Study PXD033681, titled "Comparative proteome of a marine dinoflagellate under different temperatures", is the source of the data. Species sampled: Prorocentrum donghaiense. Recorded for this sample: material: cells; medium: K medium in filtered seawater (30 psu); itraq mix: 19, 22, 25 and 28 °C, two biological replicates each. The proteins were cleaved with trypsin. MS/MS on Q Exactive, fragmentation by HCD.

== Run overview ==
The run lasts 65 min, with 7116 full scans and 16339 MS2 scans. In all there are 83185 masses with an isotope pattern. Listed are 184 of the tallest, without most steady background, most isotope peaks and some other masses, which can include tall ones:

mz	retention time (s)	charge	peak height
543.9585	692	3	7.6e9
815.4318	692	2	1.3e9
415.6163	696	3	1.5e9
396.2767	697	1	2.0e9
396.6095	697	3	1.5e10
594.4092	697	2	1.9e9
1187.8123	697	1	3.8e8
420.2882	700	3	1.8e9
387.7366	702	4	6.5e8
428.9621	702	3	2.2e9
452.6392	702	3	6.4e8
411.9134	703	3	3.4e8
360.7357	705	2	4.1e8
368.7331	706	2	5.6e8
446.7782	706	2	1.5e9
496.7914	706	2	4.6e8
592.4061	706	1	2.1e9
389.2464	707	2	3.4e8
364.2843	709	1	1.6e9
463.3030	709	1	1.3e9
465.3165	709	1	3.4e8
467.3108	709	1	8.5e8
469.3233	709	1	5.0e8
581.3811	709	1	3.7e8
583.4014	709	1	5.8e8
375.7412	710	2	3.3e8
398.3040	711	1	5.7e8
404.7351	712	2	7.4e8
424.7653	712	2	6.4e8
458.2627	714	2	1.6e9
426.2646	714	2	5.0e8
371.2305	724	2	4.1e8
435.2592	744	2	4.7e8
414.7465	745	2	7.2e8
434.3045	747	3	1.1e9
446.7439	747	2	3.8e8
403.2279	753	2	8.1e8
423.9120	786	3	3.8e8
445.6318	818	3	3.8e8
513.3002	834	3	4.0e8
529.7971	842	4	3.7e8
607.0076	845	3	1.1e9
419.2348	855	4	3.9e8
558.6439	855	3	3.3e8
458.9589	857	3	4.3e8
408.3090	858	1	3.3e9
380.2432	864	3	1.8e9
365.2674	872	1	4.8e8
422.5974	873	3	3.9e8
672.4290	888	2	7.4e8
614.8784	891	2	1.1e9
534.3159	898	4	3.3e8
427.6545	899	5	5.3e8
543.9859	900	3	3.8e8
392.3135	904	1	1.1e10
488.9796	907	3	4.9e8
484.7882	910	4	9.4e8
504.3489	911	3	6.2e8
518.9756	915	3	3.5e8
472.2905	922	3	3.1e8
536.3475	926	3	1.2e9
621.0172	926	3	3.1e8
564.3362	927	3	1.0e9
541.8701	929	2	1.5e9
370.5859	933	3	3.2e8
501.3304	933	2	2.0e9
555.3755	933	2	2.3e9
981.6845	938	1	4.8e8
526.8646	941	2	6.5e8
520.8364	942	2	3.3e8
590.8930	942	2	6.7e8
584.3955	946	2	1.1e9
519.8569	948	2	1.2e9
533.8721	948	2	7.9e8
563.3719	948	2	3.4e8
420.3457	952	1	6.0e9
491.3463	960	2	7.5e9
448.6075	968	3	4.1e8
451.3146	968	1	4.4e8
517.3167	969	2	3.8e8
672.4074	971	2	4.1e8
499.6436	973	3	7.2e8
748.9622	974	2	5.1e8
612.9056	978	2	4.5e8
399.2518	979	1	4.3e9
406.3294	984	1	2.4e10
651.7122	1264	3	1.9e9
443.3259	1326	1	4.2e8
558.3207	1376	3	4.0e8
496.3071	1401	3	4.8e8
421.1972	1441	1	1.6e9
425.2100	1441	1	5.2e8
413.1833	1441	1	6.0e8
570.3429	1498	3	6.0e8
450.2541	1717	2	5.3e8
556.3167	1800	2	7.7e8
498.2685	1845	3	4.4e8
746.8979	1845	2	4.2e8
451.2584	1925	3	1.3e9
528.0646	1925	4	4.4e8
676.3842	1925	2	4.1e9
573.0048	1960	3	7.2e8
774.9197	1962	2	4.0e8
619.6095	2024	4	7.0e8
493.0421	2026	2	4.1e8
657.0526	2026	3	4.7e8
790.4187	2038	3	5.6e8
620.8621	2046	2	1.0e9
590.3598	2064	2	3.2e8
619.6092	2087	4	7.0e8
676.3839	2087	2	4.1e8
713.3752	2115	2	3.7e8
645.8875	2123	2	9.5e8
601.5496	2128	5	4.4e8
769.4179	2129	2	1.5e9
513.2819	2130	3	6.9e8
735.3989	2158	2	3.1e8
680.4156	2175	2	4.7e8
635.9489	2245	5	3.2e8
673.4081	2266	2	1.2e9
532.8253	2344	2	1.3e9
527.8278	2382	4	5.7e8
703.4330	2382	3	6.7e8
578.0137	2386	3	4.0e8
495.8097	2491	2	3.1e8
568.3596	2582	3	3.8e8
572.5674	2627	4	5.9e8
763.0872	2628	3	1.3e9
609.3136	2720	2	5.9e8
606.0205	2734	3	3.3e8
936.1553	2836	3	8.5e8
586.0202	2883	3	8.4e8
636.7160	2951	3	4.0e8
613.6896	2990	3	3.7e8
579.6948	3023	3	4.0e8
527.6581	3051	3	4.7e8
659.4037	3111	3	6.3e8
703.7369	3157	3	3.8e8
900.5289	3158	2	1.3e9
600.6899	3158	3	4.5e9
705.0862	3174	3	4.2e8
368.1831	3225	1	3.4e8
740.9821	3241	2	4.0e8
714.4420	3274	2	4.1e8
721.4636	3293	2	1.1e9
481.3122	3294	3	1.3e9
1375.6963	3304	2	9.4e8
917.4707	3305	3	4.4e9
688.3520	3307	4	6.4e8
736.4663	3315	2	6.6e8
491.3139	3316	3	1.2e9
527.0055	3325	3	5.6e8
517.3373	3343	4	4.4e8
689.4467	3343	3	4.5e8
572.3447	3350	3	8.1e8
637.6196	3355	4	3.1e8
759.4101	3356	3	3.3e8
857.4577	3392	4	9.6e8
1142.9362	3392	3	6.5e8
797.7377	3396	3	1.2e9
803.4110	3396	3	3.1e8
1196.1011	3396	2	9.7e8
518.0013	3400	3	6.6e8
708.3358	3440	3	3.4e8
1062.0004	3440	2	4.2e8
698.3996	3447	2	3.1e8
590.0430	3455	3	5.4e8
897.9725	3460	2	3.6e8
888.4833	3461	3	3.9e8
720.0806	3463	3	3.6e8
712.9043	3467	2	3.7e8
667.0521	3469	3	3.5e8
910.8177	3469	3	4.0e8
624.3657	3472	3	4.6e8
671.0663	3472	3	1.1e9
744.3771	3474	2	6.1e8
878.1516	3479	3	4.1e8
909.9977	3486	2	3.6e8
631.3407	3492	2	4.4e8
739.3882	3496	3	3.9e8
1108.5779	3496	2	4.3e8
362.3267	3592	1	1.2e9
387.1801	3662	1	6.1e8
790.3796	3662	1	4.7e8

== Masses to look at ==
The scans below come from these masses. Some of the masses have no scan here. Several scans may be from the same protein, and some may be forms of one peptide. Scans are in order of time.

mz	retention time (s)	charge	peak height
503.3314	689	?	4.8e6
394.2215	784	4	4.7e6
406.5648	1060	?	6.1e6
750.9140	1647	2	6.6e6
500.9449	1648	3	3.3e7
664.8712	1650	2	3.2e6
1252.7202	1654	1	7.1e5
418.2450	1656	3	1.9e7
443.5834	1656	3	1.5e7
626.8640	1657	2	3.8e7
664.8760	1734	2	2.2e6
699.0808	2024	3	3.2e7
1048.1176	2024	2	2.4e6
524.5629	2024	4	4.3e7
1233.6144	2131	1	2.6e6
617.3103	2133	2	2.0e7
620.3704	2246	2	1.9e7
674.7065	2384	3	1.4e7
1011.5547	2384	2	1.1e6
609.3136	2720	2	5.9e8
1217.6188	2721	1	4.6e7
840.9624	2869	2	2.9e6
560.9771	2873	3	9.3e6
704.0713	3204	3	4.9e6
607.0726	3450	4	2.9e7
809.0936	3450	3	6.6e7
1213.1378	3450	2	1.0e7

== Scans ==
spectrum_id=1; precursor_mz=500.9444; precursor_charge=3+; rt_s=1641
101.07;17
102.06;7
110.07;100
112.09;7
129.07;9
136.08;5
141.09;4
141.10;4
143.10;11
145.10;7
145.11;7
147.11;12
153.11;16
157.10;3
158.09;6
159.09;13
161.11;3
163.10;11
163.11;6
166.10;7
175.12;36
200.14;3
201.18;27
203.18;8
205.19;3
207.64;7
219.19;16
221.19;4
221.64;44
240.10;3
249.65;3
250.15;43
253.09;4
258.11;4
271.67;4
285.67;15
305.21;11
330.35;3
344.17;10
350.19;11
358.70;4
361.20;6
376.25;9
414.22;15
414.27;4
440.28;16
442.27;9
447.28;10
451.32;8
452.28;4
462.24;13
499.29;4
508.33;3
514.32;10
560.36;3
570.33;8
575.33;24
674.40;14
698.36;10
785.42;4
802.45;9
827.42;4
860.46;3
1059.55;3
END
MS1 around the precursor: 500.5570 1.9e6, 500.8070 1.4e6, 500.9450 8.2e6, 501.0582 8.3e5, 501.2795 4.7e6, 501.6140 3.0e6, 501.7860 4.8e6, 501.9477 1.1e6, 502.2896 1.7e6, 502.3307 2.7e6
Candidate: (+304.21)-HGAEQVLTWR
Conf.: high
From: phosphoglycerate mutase (2,3-diphosphoglycerate-dependent) (PCOR1329_LOCUS19983, A0ABN9REB1, Prorocentrum cordatum)
Peak annotations:
175.12	y1
361.20	y2
462.24	y3
575.33	y4
674.40	y5
802.45	y6
1059.55	y9
442.27	b1
221.64	b1^2+
499.29	b2
250.15	b2^2+
570.33	b3
285.67	b3^2+
350.19	b4^2+
827.42	b5
414.22	b5^2+
158.09	y1-NH3
344.17	y2-NH3
785.42	y6-NH3
414.27	a1
129.07	int GA
240.10	int EQ-H2O
258.11	int EQ
101.07	imm(Q)
102.06	imm(E)
110.07	imm(H)
112.09	imm(R-NH3)
159.09	imm(W)
305.21	cleaved tag

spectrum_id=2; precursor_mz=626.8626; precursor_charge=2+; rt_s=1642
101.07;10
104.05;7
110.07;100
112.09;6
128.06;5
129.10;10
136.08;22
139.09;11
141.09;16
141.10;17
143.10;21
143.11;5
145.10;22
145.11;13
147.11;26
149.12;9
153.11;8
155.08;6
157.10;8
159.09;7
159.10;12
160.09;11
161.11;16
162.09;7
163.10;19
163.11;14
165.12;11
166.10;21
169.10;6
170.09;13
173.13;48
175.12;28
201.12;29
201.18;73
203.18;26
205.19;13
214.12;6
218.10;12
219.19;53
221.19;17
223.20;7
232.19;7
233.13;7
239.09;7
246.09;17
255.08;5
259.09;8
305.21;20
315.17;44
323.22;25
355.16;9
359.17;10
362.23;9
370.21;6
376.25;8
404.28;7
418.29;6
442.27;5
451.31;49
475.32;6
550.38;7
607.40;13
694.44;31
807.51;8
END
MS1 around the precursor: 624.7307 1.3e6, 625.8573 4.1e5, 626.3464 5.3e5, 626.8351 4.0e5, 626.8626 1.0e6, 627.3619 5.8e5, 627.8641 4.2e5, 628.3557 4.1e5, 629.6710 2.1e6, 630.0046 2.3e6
Candidate: TVNMLSGVK(+304.21)
Conf.: high
From: Large ribosomal subunit protein uL6 alpha-beta domain-containing protein (PCOR1329_LOCUS74886, A0ABN9XEK2, Prorocentrum cordatum)
Peak annotations:
451.31	y1
550.38	y2
607.40	y3
694.44	y4
807.51	y5
201.12	b2
315.17	b3
173.13	a2
359.17	int NML
104.05	imm(M)
305.21	cleaved tag

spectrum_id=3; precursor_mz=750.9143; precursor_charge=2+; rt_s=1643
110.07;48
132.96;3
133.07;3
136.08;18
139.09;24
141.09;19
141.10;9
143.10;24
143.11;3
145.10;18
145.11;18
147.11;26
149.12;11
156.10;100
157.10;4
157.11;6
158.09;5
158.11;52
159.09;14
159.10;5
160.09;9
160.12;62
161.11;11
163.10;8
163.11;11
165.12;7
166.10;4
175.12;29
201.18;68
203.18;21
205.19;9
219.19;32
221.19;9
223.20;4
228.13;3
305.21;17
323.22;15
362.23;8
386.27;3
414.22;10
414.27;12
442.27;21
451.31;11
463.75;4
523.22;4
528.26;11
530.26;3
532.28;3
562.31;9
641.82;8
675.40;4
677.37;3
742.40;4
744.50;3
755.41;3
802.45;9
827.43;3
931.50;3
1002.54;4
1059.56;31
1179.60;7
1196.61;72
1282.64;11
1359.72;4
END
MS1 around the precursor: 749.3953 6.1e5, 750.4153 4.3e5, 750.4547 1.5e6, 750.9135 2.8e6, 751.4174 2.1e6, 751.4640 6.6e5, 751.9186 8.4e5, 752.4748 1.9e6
Same neutral mass as scan 1, at another charge and at about the same time. Shared peaks include that scan's b1, b5, b5^2+, y1, y6 and y9.
Candidate: (+304.21)-HGAEQVLTWR
Conf.: high
From: phosphoglycerate mutase (2,3-diphosphoglycerate-dependent) (PCOR1329_LOCUS19983, A0ABN9REB1, Prorocentrum cordatum)
Peak annotations:
175.12	y1
802.45	y6
931.50	y7
1002.54	y8
1059.56	y9
442.27	b1
827.43	b5
414.22	b5^2+
463.75	b6^2+
157.11	y1-H2O
158.09	y1-NH3
562.31	b8-NH3^2+
414.27	a1
742.40	parent-NH3^2+
110.07	imm(H)
159.09	imm(W)

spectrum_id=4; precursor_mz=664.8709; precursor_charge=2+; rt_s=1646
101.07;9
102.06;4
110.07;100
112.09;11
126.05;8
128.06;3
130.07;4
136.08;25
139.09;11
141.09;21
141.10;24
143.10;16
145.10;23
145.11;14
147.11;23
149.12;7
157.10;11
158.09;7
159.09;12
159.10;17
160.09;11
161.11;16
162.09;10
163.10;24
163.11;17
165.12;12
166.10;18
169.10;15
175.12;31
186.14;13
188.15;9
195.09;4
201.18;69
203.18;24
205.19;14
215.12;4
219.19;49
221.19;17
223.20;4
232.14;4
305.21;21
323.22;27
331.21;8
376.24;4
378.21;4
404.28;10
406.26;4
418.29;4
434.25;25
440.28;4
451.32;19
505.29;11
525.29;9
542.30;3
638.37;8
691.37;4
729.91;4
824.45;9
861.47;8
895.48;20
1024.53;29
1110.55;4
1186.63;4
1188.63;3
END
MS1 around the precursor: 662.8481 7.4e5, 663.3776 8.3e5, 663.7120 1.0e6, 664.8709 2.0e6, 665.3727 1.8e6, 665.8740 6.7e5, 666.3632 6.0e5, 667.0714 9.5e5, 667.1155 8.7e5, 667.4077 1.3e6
Candidate: (+304.21)-EAWIGHVGR
Conf.: high
From: PH domain-containing protein (PCOR1329_LOCUS71803, A0ABN9X386, Prorocentrum cordatum)
Peak annotations:
175.12	y1
232.14	y2
331.21	y3
525.29	y5
638.37	y6
824.45	y7
895.48	y8
434.25	b1
505.29	b2
691.37	b3
861.47	b5
158.09	y1-NH3
215.12	y2-NH3
406.26	a1
102.06	imm(E)
110.07	imm(H)
112.09	imm(R-NH3)
159.09	imm(W)

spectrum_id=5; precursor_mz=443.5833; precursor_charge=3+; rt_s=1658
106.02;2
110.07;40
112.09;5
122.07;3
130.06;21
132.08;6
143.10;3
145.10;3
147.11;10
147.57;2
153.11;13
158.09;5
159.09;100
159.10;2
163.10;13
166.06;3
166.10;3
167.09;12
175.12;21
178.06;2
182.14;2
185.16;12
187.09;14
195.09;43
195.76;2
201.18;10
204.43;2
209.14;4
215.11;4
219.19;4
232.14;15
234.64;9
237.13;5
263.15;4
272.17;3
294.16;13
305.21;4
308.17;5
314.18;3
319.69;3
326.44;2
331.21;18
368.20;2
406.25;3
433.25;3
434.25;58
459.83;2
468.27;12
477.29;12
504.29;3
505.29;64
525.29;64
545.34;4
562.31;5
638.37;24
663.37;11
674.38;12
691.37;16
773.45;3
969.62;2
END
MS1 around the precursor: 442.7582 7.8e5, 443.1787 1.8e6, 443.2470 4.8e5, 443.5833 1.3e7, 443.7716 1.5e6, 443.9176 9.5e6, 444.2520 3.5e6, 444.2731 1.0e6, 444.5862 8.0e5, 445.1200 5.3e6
The same neutral mass as scan 4, at another charge and at about the same time. Shared peaks include that scan's b1, b2, b3, y1, y2, y3, y5 and y6.
Candidate: (+304.21)-EAWIGHVGR
Conf.: high
From: PH domain-containing protein (PCOR1329_LOCUS71803, A0ABN9X386, Prorocentrum cordatum)
Peak annotations:
175.12	y1
232.14	y2
331.21	y3
468.27	y4
234.64	y4^2+
525.29	y5
263.15	y5^2+
638.37	y6
434.25	b1
505.29	b2
691.37	b3
158.09	y1-NH3
215.11	y2-NH3
314.18	y3-NH3
477.29	a2
663.37	a3
167.09	int GH-CO
195.09	int GH
209.14	int HV-CO
237.13	int HV
294.16	int GHV
308.17	int IGH
110.07	imm(H)
112.09	imm(R-NH3)
159.09	imm(W)
305.21	cleaved tag

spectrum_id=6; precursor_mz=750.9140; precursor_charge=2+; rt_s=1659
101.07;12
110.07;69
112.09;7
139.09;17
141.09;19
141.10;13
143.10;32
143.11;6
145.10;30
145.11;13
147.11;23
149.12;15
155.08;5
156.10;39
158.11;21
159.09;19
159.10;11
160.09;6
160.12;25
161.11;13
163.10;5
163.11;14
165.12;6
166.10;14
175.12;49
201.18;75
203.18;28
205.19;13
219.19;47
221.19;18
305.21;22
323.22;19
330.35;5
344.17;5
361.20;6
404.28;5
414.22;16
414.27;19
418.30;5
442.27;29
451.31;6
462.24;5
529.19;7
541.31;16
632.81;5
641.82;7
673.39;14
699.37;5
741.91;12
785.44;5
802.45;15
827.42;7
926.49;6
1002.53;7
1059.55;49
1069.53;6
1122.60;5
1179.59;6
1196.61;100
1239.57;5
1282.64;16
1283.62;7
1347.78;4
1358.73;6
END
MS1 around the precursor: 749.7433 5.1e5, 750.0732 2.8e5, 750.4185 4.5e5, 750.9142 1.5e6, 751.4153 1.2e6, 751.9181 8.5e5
The same precursor as scan 3 and at about the same time. Recurring here: that scan's b1, b5, b5^2+, y1, y6, y8 and y9.
Candidate: (+304.21)-HGAEQVLTWR
Conf.: high
From: phosphoglycerate mutase (2,3-diphosphoglycerate-dependent) (PCOR1329_LOCUS19983, A0ABN9REB1, Prorocentrum cordatum)
Peak annotations:
175.12	y1
361.20	y2
462.24	y3
802.45	y6
1002.53	y8
1059.55	y9
442.27	b1
699.37	b4
827.42	b5
414.22	b5^2+
926.49	b6
344.17	y2-NH3
785.44	y6-NH3
1122.60	b8-H2O
414.27	a1
741.91	parent-H2O^2+
101.07	imm(Q)
110.07	imm(H)
112.09	imm(R-NH3)
159.09	imm(W)
305.21	cleaved tag

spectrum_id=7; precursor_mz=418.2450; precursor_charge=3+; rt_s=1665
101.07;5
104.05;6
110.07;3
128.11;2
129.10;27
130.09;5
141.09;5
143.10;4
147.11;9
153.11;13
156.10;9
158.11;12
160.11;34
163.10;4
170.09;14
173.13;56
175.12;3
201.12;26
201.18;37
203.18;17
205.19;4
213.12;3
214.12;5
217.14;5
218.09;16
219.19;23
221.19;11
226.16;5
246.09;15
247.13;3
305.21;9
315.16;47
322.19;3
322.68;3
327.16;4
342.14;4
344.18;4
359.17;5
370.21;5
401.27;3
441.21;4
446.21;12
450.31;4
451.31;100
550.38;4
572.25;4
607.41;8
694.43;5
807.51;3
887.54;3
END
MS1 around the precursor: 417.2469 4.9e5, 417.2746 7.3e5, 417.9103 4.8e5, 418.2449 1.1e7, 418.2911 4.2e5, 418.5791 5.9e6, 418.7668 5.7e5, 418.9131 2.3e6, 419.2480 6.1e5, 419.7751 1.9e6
Same neutral mass as scan 2, at another charge and at about the same time. The peaks in common include that scan's b2, b3, y1, y2, y3, y4 and y5.
Candidate: TVNMLSGVK(+304.21)
Conf.: high
From: Large ribosomal subunit protein uL6 alpha-beta domain-containing protein (PCOR1329_LOCUS74886, A0ABN9XEK2, Prorocentrum cordatum)
Peak annotations:
451.31	y1
226.16	y1^2+
550.38	y2
607.41	y3
694.43	y4
807.51	y5
201.12	b2
315.16	b3
446.21	b4
173.13	a2
214.12	int VN
218.09	int NM-CO
246.09	int NM
359.17	int NML
104.05	imm(M)
305.21	cleaved tag

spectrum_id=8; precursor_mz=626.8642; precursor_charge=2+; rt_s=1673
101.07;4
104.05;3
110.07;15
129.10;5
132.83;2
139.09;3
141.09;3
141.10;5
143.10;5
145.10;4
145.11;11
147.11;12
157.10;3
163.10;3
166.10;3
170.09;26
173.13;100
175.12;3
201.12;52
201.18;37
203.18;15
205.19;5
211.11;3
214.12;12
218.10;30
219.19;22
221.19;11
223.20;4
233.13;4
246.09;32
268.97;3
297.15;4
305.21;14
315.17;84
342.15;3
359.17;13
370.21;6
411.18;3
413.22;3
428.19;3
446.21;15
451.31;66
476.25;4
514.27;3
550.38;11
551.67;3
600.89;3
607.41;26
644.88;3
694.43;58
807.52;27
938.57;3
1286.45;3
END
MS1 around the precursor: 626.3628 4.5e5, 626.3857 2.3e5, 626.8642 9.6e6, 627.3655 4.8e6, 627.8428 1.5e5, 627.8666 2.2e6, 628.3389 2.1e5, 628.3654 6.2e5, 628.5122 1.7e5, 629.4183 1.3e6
The same neutral mass as scan 7, at another charge and at about the same time. The peaks in common include scan 7's b2, b3, b4, y1, y2, y3, y4 and y5.
Candidate: TVNMLSGVK(+304.21)
Conf.: high
From: Large ribosomal subunit protein uL6 alpha-beta domain-containing protein (PCOR1329_LOCUS74886, A0ABN9XEK2, Prorocentrum cordatum)
Peak annotations:
451.31	y1
550.38	y2
607.41	y3
694.43	y4
807.52	y5
938.57	y6
201.12	b2
315.17	b3
446.21	b4
297.15	b3-H2O
428.19	b4-H2O
173.13	a2
129.10	int GV-CO
157.10	int GV
214.12	int VN
218.10	int NM-CO
246.09	int NM
359.17	int NML
104.05	imm(M)

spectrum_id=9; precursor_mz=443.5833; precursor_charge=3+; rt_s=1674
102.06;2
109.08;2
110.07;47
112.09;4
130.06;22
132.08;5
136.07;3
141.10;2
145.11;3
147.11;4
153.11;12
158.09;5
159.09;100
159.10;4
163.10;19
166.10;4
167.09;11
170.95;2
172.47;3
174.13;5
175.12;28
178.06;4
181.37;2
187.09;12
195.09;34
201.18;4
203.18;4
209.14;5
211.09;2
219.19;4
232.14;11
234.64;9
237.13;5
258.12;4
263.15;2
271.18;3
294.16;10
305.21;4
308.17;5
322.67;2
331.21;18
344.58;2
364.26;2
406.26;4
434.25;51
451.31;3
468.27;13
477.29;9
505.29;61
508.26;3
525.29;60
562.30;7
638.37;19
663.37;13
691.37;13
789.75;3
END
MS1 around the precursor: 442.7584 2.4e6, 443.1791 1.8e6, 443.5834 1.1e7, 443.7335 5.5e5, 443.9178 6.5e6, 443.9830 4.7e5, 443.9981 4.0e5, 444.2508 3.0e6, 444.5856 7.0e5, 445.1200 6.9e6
Same precursor as scan 5 and at about the same time. Shared peaks include scan 5's y1, y2, y3, y4, y4^2+, y5, y5^2+ and y6.
Candidate: (+304.21)-EAWIGHVGR
Conf.: high
From: PH domain-containing protein (PCOR1329_LOCUS71803, A0ABN9X386, Prorocentrum cordatum)
Peak annotations:
175.12	y1
232.14	y2
331.21	y3
468.27	y4
234.64	y4^2+
525.29	y5
263.15	y5^2+
638.37	y6
434.25	b1
505.29	b2
691.37	b3
158.09	y1-NH3
508.26	y5-NH3
406.26	a1
477.29	a2
663.37	a3
167.09	int GH-CO
195.09	int GH
209.14	int HV-CO
237.13	int HV
258.12	int AW
294.16	int GHV
308.17	int IGH
102.06	imm(E)
110.07	imm(H)
112.09	imm(R-NH3)
159.09	imm(W)
305.21	cleaved tag

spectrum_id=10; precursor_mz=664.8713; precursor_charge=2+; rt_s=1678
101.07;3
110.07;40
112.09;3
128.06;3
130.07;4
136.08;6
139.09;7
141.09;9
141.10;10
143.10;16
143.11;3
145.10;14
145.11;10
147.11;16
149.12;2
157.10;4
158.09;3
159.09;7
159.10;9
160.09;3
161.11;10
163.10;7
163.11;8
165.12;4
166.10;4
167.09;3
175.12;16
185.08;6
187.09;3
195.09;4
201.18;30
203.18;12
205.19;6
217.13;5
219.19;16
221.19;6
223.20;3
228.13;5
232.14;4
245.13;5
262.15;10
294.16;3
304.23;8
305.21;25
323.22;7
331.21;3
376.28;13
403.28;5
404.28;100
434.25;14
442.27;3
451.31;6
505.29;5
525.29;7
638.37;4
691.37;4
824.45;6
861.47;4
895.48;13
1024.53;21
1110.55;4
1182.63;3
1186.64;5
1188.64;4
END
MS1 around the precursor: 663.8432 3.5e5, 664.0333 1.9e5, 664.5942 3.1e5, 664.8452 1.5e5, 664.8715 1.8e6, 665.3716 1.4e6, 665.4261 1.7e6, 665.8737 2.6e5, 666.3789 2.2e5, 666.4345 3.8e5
The same neutral mass as scan 5, in a different charge state and at about the same time. The peaks in common include scan 5's b1, b2, b3, y1, y2, y3, y5 and y6.
Candidate: (+304.21)-EAWIGHVGR
Conf.: high
From: PH domain-containing protein (PCOR1329_LOCUS71803, A0ABN9X386, Prorocentrum cordatum)
Peak annotations:
175.12	y1
232.14	y2
331.21	y3
525.29	y5
638.37	y6
824.45	y7
895.48	y8
434.25	b1
505.29	b2
691.37	b3
861.47	b5
158.09	y1-NH3
294.16	int GHV
110.07	imm(H)
112.09	imm(R-NH3)
159.09	imm(W)
305.21	cleaved tag

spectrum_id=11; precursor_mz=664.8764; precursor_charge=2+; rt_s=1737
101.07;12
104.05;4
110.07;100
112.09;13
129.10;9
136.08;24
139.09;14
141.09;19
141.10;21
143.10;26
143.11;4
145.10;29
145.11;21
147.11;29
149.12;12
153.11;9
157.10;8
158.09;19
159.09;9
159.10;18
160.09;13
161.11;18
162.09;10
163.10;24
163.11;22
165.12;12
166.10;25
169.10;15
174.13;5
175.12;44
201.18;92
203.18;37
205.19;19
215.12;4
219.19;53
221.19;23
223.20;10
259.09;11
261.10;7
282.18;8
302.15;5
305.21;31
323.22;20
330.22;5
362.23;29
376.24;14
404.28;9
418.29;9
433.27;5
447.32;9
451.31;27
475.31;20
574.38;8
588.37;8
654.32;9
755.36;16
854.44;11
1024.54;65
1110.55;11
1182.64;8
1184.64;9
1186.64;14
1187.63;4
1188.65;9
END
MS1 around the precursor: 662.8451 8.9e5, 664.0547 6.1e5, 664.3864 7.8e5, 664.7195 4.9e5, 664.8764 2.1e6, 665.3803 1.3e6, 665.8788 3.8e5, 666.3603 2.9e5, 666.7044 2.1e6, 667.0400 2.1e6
Candidate: (+304.21)-GLVTSTFSGR
Conf.: fairly high
From: Kringle domain-containing protein (PCOR1329_LOCUS58800, A0ABN9VN80, Prorocentrum cordatum)
Peak annotations:
175.12	y1
654.32	y6
755.36	y7
854.44	y8
362.23	b1
475.31	b2
574.38	b3
158.09	y1-NH3
215.12	y2-NH3
302.15	y3-NH3
447.32	a2
112.09	imm(R-NH3)
305.21	cleaved tag

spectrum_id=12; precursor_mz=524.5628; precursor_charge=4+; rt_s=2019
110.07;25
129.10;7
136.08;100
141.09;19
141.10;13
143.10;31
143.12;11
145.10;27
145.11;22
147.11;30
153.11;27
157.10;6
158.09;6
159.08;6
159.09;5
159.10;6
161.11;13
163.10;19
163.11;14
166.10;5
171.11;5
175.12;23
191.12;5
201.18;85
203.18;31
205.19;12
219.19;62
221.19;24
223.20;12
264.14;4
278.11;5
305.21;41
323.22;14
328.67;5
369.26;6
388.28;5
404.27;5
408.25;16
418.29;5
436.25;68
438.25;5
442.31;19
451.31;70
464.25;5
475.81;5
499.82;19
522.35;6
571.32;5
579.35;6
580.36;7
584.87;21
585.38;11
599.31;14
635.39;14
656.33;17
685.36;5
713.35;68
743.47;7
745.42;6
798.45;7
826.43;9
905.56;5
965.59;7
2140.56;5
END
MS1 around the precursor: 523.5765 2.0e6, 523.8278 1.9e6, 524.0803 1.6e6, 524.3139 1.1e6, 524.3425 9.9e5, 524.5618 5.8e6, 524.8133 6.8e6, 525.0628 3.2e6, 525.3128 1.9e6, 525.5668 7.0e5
Candidate: (+304.21)-MYGGLTGLDK(+304.21)K(+304.21)
Conf.: high
From: phosphoglycerate mutase (2,3-diphosphoglycerate-dependent) (PCOR1329_LOCUS19983, A0ABN9REB1, Prorocentrum cordatum)
Peak annotations:
451.31	y1
442.31	y2^2+
499.82	y3^2+
584.87	y5^2+
635.39	y6^2+
436.25	b1
599.31	b2
656.33	b3
713.35	b4
826.43	b5
408.25	a1
571.32	a2
685.36	a4
278.11	int YGG
136.08	imm(Y)
305.21	cleaved tag

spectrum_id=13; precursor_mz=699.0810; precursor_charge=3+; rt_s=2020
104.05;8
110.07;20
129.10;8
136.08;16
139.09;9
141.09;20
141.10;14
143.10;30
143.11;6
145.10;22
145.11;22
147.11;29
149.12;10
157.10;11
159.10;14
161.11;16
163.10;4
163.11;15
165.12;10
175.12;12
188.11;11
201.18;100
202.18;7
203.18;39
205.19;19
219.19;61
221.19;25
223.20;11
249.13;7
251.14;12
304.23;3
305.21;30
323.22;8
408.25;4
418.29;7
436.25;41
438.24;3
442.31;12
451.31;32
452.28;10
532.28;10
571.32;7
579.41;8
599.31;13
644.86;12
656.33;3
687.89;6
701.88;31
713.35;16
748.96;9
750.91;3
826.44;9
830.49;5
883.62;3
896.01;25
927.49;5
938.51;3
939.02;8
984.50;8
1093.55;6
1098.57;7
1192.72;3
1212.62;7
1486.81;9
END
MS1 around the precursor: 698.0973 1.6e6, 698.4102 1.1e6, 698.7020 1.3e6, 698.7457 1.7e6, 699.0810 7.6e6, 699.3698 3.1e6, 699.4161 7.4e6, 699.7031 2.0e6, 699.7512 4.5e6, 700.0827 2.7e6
The same neutral mass as scan 12, in a different charge state and at about the same time. Recurring here: scan 12's b1, b2, b3, b4, b5, y1 and y2^2+.
Candidate: (+304.21)-MYGGLTGLDK(+304.21)K(+304.21)
Conf.: high
From: phosphoglycerate mutase (2,3-diphosphoglycerate-dependent) (PCOR1329_LOCUS19983, A0ABN9REB1, Prorocentrum cordatum)
Peak annotations:
451.31	y1
883.62	y2
442.31	y2^2+
748.96	y9^2+
830.49	y10^2+
436.25	b1
599.31	b2
656.33	b3
713.35	b4
826.44	b5
927.49	b6
984.50	b7
1212.62	b9
408.25	a1
571.32	a2
104.05	imm(M)
136.08	imm(Y)
305.21	cleaved tag

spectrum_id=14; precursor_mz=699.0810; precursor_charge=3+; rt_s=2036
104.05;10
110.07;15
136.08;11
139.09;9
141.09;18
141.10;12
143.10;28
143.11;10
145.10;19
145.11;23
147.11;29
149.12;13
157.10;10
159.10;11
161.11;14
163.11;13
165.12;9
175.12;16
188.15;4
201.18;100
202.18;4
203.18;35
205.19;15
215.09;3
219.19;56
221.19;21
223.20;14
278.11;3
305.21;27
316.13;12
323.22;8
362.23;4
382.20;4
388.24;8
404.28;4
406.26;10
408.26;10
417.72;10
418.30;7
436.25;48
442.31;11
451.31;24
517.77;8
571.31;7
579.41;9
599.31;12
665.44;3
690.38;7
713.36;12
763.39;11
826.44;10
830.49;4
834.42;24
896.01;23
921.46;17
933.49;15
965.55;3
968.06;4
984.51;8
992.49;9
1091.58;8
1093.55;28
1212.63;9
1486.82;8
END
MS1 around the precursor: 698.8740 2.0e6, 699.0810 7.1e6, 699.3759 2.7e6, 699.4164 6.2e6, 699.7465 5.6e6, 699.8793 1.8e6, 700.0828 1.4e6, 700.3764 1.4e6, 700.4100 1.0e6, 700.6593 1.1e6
The same precursor as scan 13 and at about the same time. The peaks in common include that scan's b2, b4, b5, b7, b9, y1, y2^2+ and y10^2+.
Candidate: (+304.21)-MYGGLTGLDK(+304.21)K(+304.21)
Conf.: high
From: phosphoglycerate mutase (2,3-diphosphoglycerate-dependent) (PCOR1329_LOCUS19983, A0ABN9REB1, Prorocentrum cordatum)
Peak annotations:
451.31	y1
442.31	y2^2+
830.49	y10^2+
436.25	b1
599.31	b2
713.36	b4
826.44	b5
984.51	b7
1212.63	b9
408.26	a1
571.31	a2
104.05	imm(M)
136.08	imm(Y)
305.21	cleaved tag

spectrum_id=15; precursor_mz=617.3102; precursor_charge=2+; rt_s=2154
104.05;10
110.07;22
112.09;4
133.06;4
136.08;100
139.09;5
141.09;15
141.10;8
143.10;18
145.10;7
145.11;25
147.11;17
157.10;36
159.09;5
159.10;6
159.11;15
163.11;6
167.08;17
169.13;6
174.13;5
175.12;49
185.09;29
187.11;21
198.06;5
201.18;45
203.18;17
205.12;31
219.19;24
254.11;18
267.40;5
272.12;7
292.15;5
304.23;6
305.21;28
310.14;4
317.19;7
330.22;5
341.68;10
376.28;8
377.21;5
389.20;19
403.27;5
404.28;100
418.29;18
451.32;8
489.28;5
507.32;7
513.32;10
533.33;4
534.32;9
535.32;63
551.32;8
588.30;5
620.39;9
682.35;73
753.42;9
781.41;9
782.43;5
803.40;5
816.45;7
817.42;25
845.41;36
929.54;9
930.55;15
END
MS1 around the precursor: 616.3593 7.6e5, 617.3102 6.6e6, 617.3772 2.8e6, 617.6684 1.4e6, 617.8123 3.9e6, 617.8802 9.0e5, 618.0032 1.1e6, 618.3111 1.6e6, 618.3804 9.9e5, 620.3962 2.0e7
Candidate: (+304.21)-VMM(+15.99)YPSSV
Conf.: fairly high
Other contenders: (+304.21)-VM(+15.99)MYPSSV - very low
Too few site-determining ions to place the modification firmly.
From: 60S ribosomal protein L35a (PCOR1329_LOCUS46355, A0ABN9U978, Prorocentrum cordatum)
Peak annotations (first sequence):
205.12	y2
292.15	y3
389.20	y4
404.28	b1
535.32	b2
682.35	b3
845.41	b4
187.11	y2-H2O
781.41	b4-CH4SO
376.28	a1
507.32	a2
817.42	a4
157.10	int PS-CO
167.08	int PS-H2O
185.09	int PS
254.11	int PSS-H2O
272.12	int PSS
104.05	imm(M)
136.08	imm(Y)
305.21	cleaved tag

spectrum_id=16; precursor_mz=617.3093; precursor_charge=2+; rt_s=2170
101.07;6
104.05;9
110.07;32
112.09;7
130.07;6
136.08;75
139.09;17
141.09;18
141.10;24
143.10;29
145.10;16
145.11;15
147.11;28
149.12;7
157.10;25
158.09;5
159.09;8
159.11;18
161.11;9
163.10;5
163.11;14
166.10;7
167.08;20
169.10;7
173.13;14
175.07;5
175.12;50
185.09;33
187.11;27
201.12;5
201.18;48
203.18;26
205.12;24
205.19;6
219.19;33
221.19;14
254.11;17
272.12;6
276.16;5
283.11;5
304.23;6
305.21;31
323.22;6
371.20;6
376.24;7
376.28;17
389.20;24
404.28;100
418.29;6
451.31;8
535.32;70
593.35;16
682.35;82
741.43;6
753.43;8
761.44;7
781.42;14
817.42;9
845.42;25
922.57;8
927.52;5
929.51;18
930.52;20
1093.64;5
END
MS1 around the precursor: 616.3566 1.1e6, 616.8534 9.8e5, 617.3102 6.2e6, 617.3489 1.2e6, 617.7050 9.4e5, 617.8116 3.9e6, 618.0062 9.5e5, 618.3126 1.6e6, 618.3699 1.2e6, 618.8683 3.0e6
Same precursor as scan 15 and at about the same time. Recurring here: scan 15's b1, b2, b3, b4, y2 and y4.
Candidate: (+304.21)-VMM(+15.99)YPSSV
Conf.: fairly high
From: 60S ribosomal protein L35a (PCOR1329_LOCUS46355, A0ABN9U978, Prorocentrum cordatum)
Peak annotations:
205.12	y2
389.20	y4
404.28	b1
535.32	b2
682.35	b3
845.42	b4
187.11	y2-H2O
371.20	y4-H2O
781.42	b4-CH4SO
376.28	a1
817.42	a4
254.11	int PSS-H2O
272.12	int PSS
104.05	imm(M)
136.08	imm(Y)
305.21	cleaved tag

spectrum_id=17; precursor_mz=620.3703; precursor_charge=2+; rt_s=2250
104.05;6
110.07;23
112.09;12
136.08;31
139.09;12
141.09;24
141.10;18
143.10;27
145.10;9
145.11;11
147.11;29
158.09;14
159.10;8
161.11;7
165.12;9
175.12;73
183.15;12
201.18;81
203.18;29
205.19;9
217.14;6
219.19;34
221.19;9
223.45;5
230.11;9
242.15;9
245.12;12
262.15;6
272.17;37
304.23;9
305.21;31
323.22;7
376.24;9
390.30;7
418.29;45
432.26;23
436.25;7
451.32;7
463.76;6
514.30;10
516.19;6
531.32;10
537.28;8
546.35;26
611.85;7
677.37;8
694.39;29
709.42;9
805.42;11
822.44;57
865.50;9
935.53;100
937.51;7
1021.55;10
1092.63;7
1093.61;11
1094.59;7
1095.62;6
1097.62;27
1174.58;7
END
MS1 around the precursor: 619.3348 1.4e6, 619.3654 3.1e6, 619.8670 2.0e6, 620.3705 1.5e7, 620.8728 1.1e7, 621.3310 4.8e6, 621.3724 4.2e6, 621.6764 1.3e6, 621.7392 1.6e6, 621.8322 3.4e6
Candidate: (+304.21)-LQYVGLSR
Conf.: high
From: GIY-YIG domain-containing protein (PCOR1329_LOCUS70944, A0ABN9WZY5, Prorocentrum cordatum)
Peak annotations:
175.12	y1
262.15	y2
432.26	y4
531.32	y5
694.39	y6
822.44	y7
418.29	b1
546.35	b2
709.42	b3
865.50	b5
158.09	y1-NH3
245.12	y2-NH3
514.30	y5-NH3
805.42	y7-NH3
390.30	a1
611.85	parent-NH3^2+
112.09	imm(R-NH3)
136.08	imm(Y)
305.21	cleaved tag

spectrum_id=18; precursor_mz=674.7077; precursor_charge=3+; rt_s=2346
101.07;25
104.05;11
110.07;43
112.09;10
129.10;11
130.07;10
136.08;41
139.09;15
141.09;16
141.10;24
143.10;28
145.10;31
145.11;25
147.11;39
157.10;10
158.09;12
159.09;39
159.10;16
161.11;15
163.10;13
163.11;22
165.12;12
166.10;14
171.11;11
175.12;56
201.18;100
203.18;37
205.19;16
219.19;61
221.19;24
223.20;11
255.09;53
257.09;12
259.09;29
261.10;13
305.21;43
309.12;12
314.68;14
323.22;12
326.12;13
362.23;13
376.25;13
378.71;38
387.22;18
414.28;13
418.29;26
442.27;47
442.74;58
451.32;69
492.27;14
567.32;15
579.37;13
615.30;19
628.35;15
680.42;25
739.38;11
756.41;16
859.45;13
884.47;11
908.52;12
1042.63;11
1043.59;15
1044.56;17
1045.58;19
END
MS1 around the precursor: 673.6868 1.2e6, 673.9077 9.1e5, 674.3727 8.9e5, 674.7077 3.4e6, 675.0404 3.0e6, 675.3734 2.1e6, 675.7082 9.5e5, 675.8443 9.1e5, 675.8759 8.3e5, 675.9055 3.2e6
Candidate: (+304.21)-HWQQVMDITQK(+304.21)
Conf.: high
From: Uncharacterized protein (PCOR1329_LOCUS46180, A0ABN9U8G9, Prorocentrum cordatum)
Peak annotations:
451.32	y1
579.37	y2
680.42	y3
908.52	y5
442.27	b1
628.35	b2
314.68	b2^2+
756.41	b3
378.71	b3^2+
884.47	b4
442.74	b4^2+
492.27	b5^2+
615.30	b7^2+
739.38	b3-NH3
414.28	a1
101.07	imm(Q)
104.05	imm(M)
110.07	imm(H)
159.09	imm(W)
305.21	cleaved tag

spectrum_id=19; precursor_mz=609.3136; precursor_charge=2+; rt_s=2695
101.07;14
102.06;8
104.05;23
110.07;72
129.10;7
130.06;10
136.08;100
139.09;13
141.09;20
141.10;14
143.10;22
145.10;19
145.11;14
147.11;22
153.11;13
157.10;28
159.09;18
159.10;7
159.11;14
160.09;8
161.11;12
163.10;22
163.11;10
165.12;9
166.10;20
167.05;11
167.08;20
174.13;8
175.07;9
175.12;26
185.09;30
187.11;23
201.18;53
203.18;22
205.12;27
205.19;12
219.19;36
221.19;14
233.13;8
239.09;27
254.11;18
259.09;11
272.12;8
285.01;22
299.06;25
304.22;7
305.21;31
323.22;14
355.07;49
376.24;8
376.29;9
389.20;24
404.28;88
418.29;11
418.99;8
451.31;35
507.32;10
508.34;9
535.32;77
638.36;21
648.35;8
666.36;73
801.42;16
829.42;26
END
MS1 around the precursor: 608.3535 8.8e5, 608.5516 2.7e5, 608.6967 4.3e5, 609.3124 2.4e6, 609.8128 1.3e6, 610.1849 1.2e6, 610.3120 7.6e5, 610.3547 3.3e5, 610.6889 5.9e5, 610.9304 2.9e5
Against scan 16, the neutral mass is about 15.99 Da lighter. The peaks in common include that scan's b1, b2, y2 and y4. Shifted by that mass: scan 16's b3 to 666.36, b4 to 829.42.
Candidate: (+304.21)-VMMYPSSV
Conf.: fairly high
From: 60S ribosomal protein L35a (PCOR1329_LOCUS46355, A0ABN9U978, Prorocentrum cordatum)
Peak annotations:
205.12	y2
389.20	y4
404.28	b1
535.32	b2
666.36	b3
829.42	b4
187.11	y2-H2O
648.35	b3-H2O
376.29	a1
507.32	a2
638.36	a3
801.42	a4
254.11	int PSS-H2O
272.12	int PSS
104.05	imm(M)
136.08	imm(Y)
305.21	cleaved tag

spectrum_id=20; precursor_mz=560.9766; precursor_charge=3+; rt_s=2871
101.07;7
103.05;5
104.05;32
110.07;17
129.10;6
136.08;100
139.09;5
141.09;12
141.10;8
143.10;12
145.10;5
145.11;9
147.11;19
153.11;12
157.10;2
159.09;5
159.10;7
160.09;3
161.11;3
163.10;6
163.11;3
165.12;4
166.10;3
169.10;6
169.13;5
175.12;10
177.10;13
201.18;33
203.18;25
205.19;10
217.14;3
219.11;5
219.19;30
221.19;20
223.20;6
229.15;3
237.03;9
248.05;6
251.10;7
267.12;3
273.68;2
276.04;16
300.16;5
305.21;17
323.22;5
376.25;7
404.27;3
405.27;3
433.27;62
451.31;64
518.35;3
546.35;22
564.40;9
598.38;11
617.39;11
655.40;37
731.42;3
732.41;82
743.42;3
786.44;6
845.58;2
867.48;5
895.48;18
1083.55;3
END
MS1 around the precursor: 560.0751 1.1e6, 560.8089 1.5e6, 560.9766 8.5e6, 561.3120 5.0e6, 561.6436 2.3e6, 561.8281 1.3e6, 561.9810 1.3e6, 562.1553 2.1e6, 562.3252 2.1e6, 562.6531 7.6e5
Candidate: (+304.21)-QLADYMGFK(+304.21)
Conf.: fairly high
From: Uncharacterized protein (PCOR1329_LOCUS77054, A0ABN9XMT5, Prorocentrum cordatum)
Peak annotations:
451.31	y1
598.38	y2
655.40	y3
786.44	y4
433.27	b1
546.35	b2
617.39	b3
732.41	b4
895.48	b5
405.27	a1
518.35	a2
867.48	a5
300.16	int LAD
101.07	imm(Q)
104.05	imm(M)
136.08	imm(Y)
305.21	cleaved tag

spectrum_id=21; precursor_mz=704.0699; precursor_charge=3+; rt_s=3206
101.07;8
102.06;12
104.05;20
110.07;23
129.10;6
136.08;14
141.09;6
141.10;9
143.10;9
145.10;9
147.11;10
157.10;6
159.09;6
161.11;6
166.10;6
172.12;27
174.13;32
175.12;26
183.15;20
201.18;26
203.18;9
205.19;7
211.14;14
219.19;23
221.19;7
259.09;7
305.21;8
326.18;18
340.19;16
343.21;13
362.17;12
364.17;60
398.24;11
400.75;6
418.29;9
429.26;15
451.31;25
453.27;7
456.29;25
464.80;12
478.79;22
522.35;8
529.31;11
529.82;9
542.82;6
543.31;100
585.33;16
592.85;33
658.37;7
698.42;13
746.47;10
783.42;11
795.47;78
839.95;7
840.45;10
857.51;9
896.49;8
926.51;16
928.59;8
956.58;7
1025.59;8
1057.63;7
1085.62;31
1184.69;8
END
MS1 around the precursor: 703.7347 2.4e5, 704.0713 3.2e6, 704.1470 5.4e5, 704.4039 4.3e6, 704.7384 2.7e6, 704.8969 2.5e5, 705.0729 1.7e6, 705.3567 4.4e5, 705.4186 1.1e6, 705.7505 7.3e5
Candidate: (+304.21)-RLPEGVEVMPLELPAR
Conf.: high
From: Thioesterase domain-containing protein (PCOR1329_LOCUS1279, A0ABN9PAI9, Prorocentrum cordatum)
Peak annotations:
175.12	y1
343.21	y3
456.29	y4
585.33	y5
698.42	y6
795.47	y7
398.24	y7^2+
926.51	y8
400.75	b4^2+
857.51	b5
429.26	b5^2+
956.58	b6
478.79	b6^2+
1085.62	b7
543.31	b7^2+
1184.69	b8
592.85	b8^2+
658.37	b9^2+
326.18	y3-NH3
928.59	a6
1057.63	a7
129.10	int GV-CO
157.10	int GV
183.15	int LP-CO
211.14	int LP
340.19	int LPE
453.27	int PLEL
102.06	imm(E)
104.05	imm(M)
305.21	cleaved tag

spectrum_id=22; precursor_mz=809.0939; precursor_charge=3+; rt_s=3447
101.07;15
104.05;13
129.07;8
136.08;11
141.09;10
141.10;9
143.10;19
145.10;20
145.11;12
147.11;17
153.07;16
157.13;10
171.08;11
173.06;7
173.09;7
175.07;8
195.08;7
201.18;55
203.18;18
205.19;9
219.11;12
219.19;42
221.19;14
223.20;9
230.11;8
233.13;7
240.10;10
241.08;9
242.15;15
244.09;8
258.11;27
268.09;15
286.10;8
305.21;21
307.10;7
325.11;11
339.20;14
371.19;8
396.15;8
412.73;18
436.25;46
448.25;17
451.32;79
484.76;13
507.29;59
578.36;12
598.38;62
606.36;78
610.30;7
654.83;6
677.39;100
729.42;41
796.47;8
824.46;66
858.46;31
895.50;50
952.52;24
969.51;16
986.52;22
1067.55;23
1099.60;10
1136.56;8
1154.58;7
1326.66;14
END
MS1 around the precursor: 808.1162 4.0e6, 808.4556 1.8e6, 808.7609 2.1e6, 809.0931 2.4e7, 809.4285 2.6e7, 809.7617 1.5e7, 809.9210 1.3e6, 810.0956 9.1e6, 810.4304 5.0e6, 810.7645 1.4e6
Candidate: (+304.21)-MAVAFAGN(+0.98)STAIQEMFK(+304.21)
Conf.: high
From: Tubulin alpha chain (PCOR1329_LOCUS12374, A0ABN9QL57, Prorocentrum cordatum)
Peak annotations:
451.32	y1
598.38	y2
729.42	y3
858.46	y4
986.52	y5
1099.60	y6
436.25	b1
507.29	b2
606.36	b3
677.39	b4
824.46	b5
895.50	b6
952.52	b7
1067.55	b8
1154.58	b9
1326.66	b11
484.76	y5-H2O^2+
1136.56	b9-H2O
578.36	a3
796.47	a5
129.07	int AG
173.06	int GN(+0.98)
173.09	int TA
219.11	int AF
230.11	int QE-CO
240.10	int QE-H2O
242.15	int IQ
244.09	int AGN(+0.98)
258.11	int QE
371.19	int IQE
101.07	imm(Q)
104.05	imm(M)
305.21	cleaved tag

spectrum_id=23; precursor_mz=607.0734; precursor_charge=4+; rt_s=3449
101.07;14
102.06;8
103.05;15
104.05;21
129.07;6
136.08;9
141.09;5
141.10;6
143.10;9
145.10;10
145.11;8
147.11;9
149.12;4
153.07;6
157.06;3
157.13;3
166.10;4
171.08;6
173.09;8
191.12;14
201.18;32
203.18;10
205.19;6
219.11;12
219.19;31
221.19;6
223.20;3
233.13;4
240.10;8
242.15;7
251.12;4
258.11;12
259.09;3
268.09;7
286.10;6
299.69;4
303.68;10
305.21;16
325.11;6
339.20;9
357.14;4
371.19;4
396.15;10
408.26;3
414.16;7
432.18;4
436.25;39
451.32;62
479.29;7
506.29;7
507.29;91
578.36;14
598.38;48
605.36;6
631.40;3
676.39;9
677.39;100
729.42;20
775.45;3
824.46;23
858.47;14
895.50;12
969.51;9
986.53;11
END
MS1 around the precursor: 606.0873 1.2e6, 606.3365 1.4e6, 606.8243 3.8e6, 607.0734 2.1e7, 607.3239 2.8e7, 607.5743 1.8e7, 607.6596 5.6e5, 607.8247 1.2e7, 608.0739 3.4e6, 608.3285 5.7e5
The same neutral mass as scan 22, in a different charge state and at about the same time. The peaks in common include that scan's b4, b5, b6, y1, y2, y3, y4 and y5.
Candidate: (+304.21)-MAVAFAGN(+0.98)STAIQEMFK(+304.21)
Conf.: medium
Other contenders: (+304.21)-MAVAFAGNSTAIQEMFK(+304.21) picked at isotope +1 - very low
Deamidation and a 13C precursor both add about 1 Da.
From: Tubulin alpha chain (PCOR1329_LOCUS12374, A0ABN9QL57, Prorocentrum cordatum)
Peak annotations (first sequence):
451.32	y1
598.38	y2
299.69	y2^2+
729.42	y3
858.47	y4
986.53	y5
436.25	b1
507.29	b2
677.39	b4
824.46	b5
895.50	b6
969.51	y5-NH3
408.26	a1
479.29	a2
578.36	a3
129.07	int AG
173.09	int TA
191.12	int AF-CO
219.11	int AF
240.10	int QE-H2O
242.15	int IQ
258.11	int QE
371.19	int IQE
101.07	imm(Q)
102.06	imm(E)
104.05	imm(M)
305.21	cleaved tag

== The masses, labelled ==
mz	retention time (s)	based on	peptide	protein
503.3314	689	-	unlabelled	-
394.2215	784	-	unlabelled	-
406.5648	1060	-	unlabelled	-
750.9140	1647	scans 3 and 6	(+304.21)-HGAEQVLTWR	phosphoglycerate mutase (2,3-diphosphoglycerate-dependent) (A0ABN9REB1)
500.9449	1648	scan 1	(+304.21)-HGAEQVLTWR	phosphoglycerate mutase (2,3-diphosphoglycerate-dependent) (A0ABN9REB1)
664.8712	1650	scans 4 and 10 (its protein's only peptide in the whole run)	(+304.21)-EAWIGHVGR	PH domain-containing protein (A0ABN9X386) (rests on one peptide)
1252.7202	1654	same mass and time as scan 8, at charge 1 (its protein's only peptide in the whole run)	TVNMLSGVK(+304.21)	Large ribosomal subunit protein uL6 alpha-beta domain-containing protein (A0ABN9XEK2) (rests on one peptide)
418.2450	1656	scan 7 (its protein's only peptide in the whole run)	TVNMLSGVK(+304.21)	Large ribosomal subunit protein uL6 alpha-beta domain-containing protein (A0ABN9XEK2) (rests on one peptide)
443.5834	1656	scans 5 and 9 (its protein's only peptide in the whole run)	(+304.21)-EAWIGHVGR	PH domain-containing protein (A0ABN9X386) (rests on one peptide)
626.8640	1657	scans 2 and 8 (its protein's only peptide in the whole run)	TVNMLSGVK(+304.21)	Large ribosomal subunit protein uL6 alpha-beta domain-containing protein (A0ABN9XEK2) (rests on one peptide)
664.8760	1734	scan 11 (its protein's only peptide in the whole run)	(+304.21)-GLVTSTFSGR	Kringle domain-containing protein (A0ABN9VN80) (rests on one peptide)
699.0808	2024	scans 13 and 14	(+304.21)-MYGGLTGLDK(+304.21)K(+304.21)	phosphoglycerate mutase (2,3-diphosphoglycerate-dependent) (A0ABN9REB1)
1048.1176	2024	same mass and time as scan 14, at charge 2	(+304.21)-MYGGLTGLDK(+304.21)K(+304.21)	phosphoglycerate mutase (2,3-diphosphoglycerate-dependent) (A0ABN9REB1)
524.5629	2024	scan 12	(+304.21)-MYGGLTGLDK(+304.21)K(+304.21)	phosphoglycerate mutase (2,3-diphosphoglycerate-dependent) (A0ABN9REB1)
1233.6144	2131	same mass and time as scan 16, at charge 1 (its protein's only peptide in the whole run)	(+304.21)-VMM(+15.99)YPSSV	60S ribosomal protein L35a (A0ABN9U978) (rests on one peptide)
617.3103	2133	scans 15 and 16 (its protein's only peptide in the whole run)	(+304.21)-VMM(+15.99)YPSSV (site uncertain)	60S ribosomal protein L35a (A0ABN9U978) (rests on one peptide)
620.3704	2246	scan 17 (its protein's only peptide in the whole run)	(+304.21)-LQYVGLSR	GIY-YIG domain-containing protein (A0ABN9WZY5) (rests on one peptide)
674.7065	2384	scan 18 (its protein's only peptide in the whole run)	(+304.21)-HWQQVMDITQK(+304.21)	Uncharacterized protein (A0ABN9U8G9) (rests on one peptide)
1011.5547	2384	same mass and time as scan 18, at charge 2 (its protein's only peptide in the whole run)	(+304.21)-HWQQVMDITQK(+304.21)	Uncharacterized protein (A0ABN9U8G9) (rests on one peptide)
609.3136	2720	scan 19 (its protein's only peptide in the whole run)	(+304.21)-VMMYPSSV	60S ribosomal protein L35a (A0ABN9U978) (rests on one peptide)
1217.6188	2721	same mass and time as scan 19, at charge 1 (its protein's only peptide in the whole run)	(+304.21)-VMMYPSSV	60S ribosomal protein L35a (A0ABN9U978) (rests on one peptide)
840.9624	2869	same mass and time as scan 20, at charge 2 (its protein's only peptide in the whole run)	(+304.21)-QLADYMGFK(+304.21)	Uncharacterized protein (A0ABN9XMT5) (rests on one peptide)
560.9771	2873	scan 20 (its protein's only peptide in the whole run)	(+304.21)-QLADYMGFK(+304.21)	Uncharacterized protein (A0ABN9XMT5) (rests on one peptide)
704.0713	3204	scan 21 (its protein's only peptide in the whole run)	(+304.21)-RLPEGVEVMPLELPAR	Thioesterase domain-containing protein (A0ABN9PAI9) (rests on one peptide)
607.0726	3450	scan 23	(+304.21)-MAVAFAGN(+0.98)STAIQEMFK(+304.21) (uncertain)	Tubulin alpha chain (A0ABN9QL57)
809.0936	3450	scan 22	(+304.21)-MAVAFAGN(+0.98)STAIQEMFK(+304.21)	Tubulin alpha chain (A0ABN9QL57)
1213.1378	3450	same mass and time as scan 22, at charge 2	(+304.21)-MAVAFAGN(+0.98)STAIQEMFK(+304.21)	Tubulin alpha chain (A0ABN9QL57)

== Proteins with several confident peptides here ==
- Scans 1, 3, 6, 12, 13 and 14: 2 peptides of phosphoglycerate mutase (2,3-diphosphoglycerate-dependent) (PCOR1329_LOCUS19983, A0ABN9REB1, Prorocentrum cordatum). These scans cover residues 52-62 and 68-77 of its 143 residues.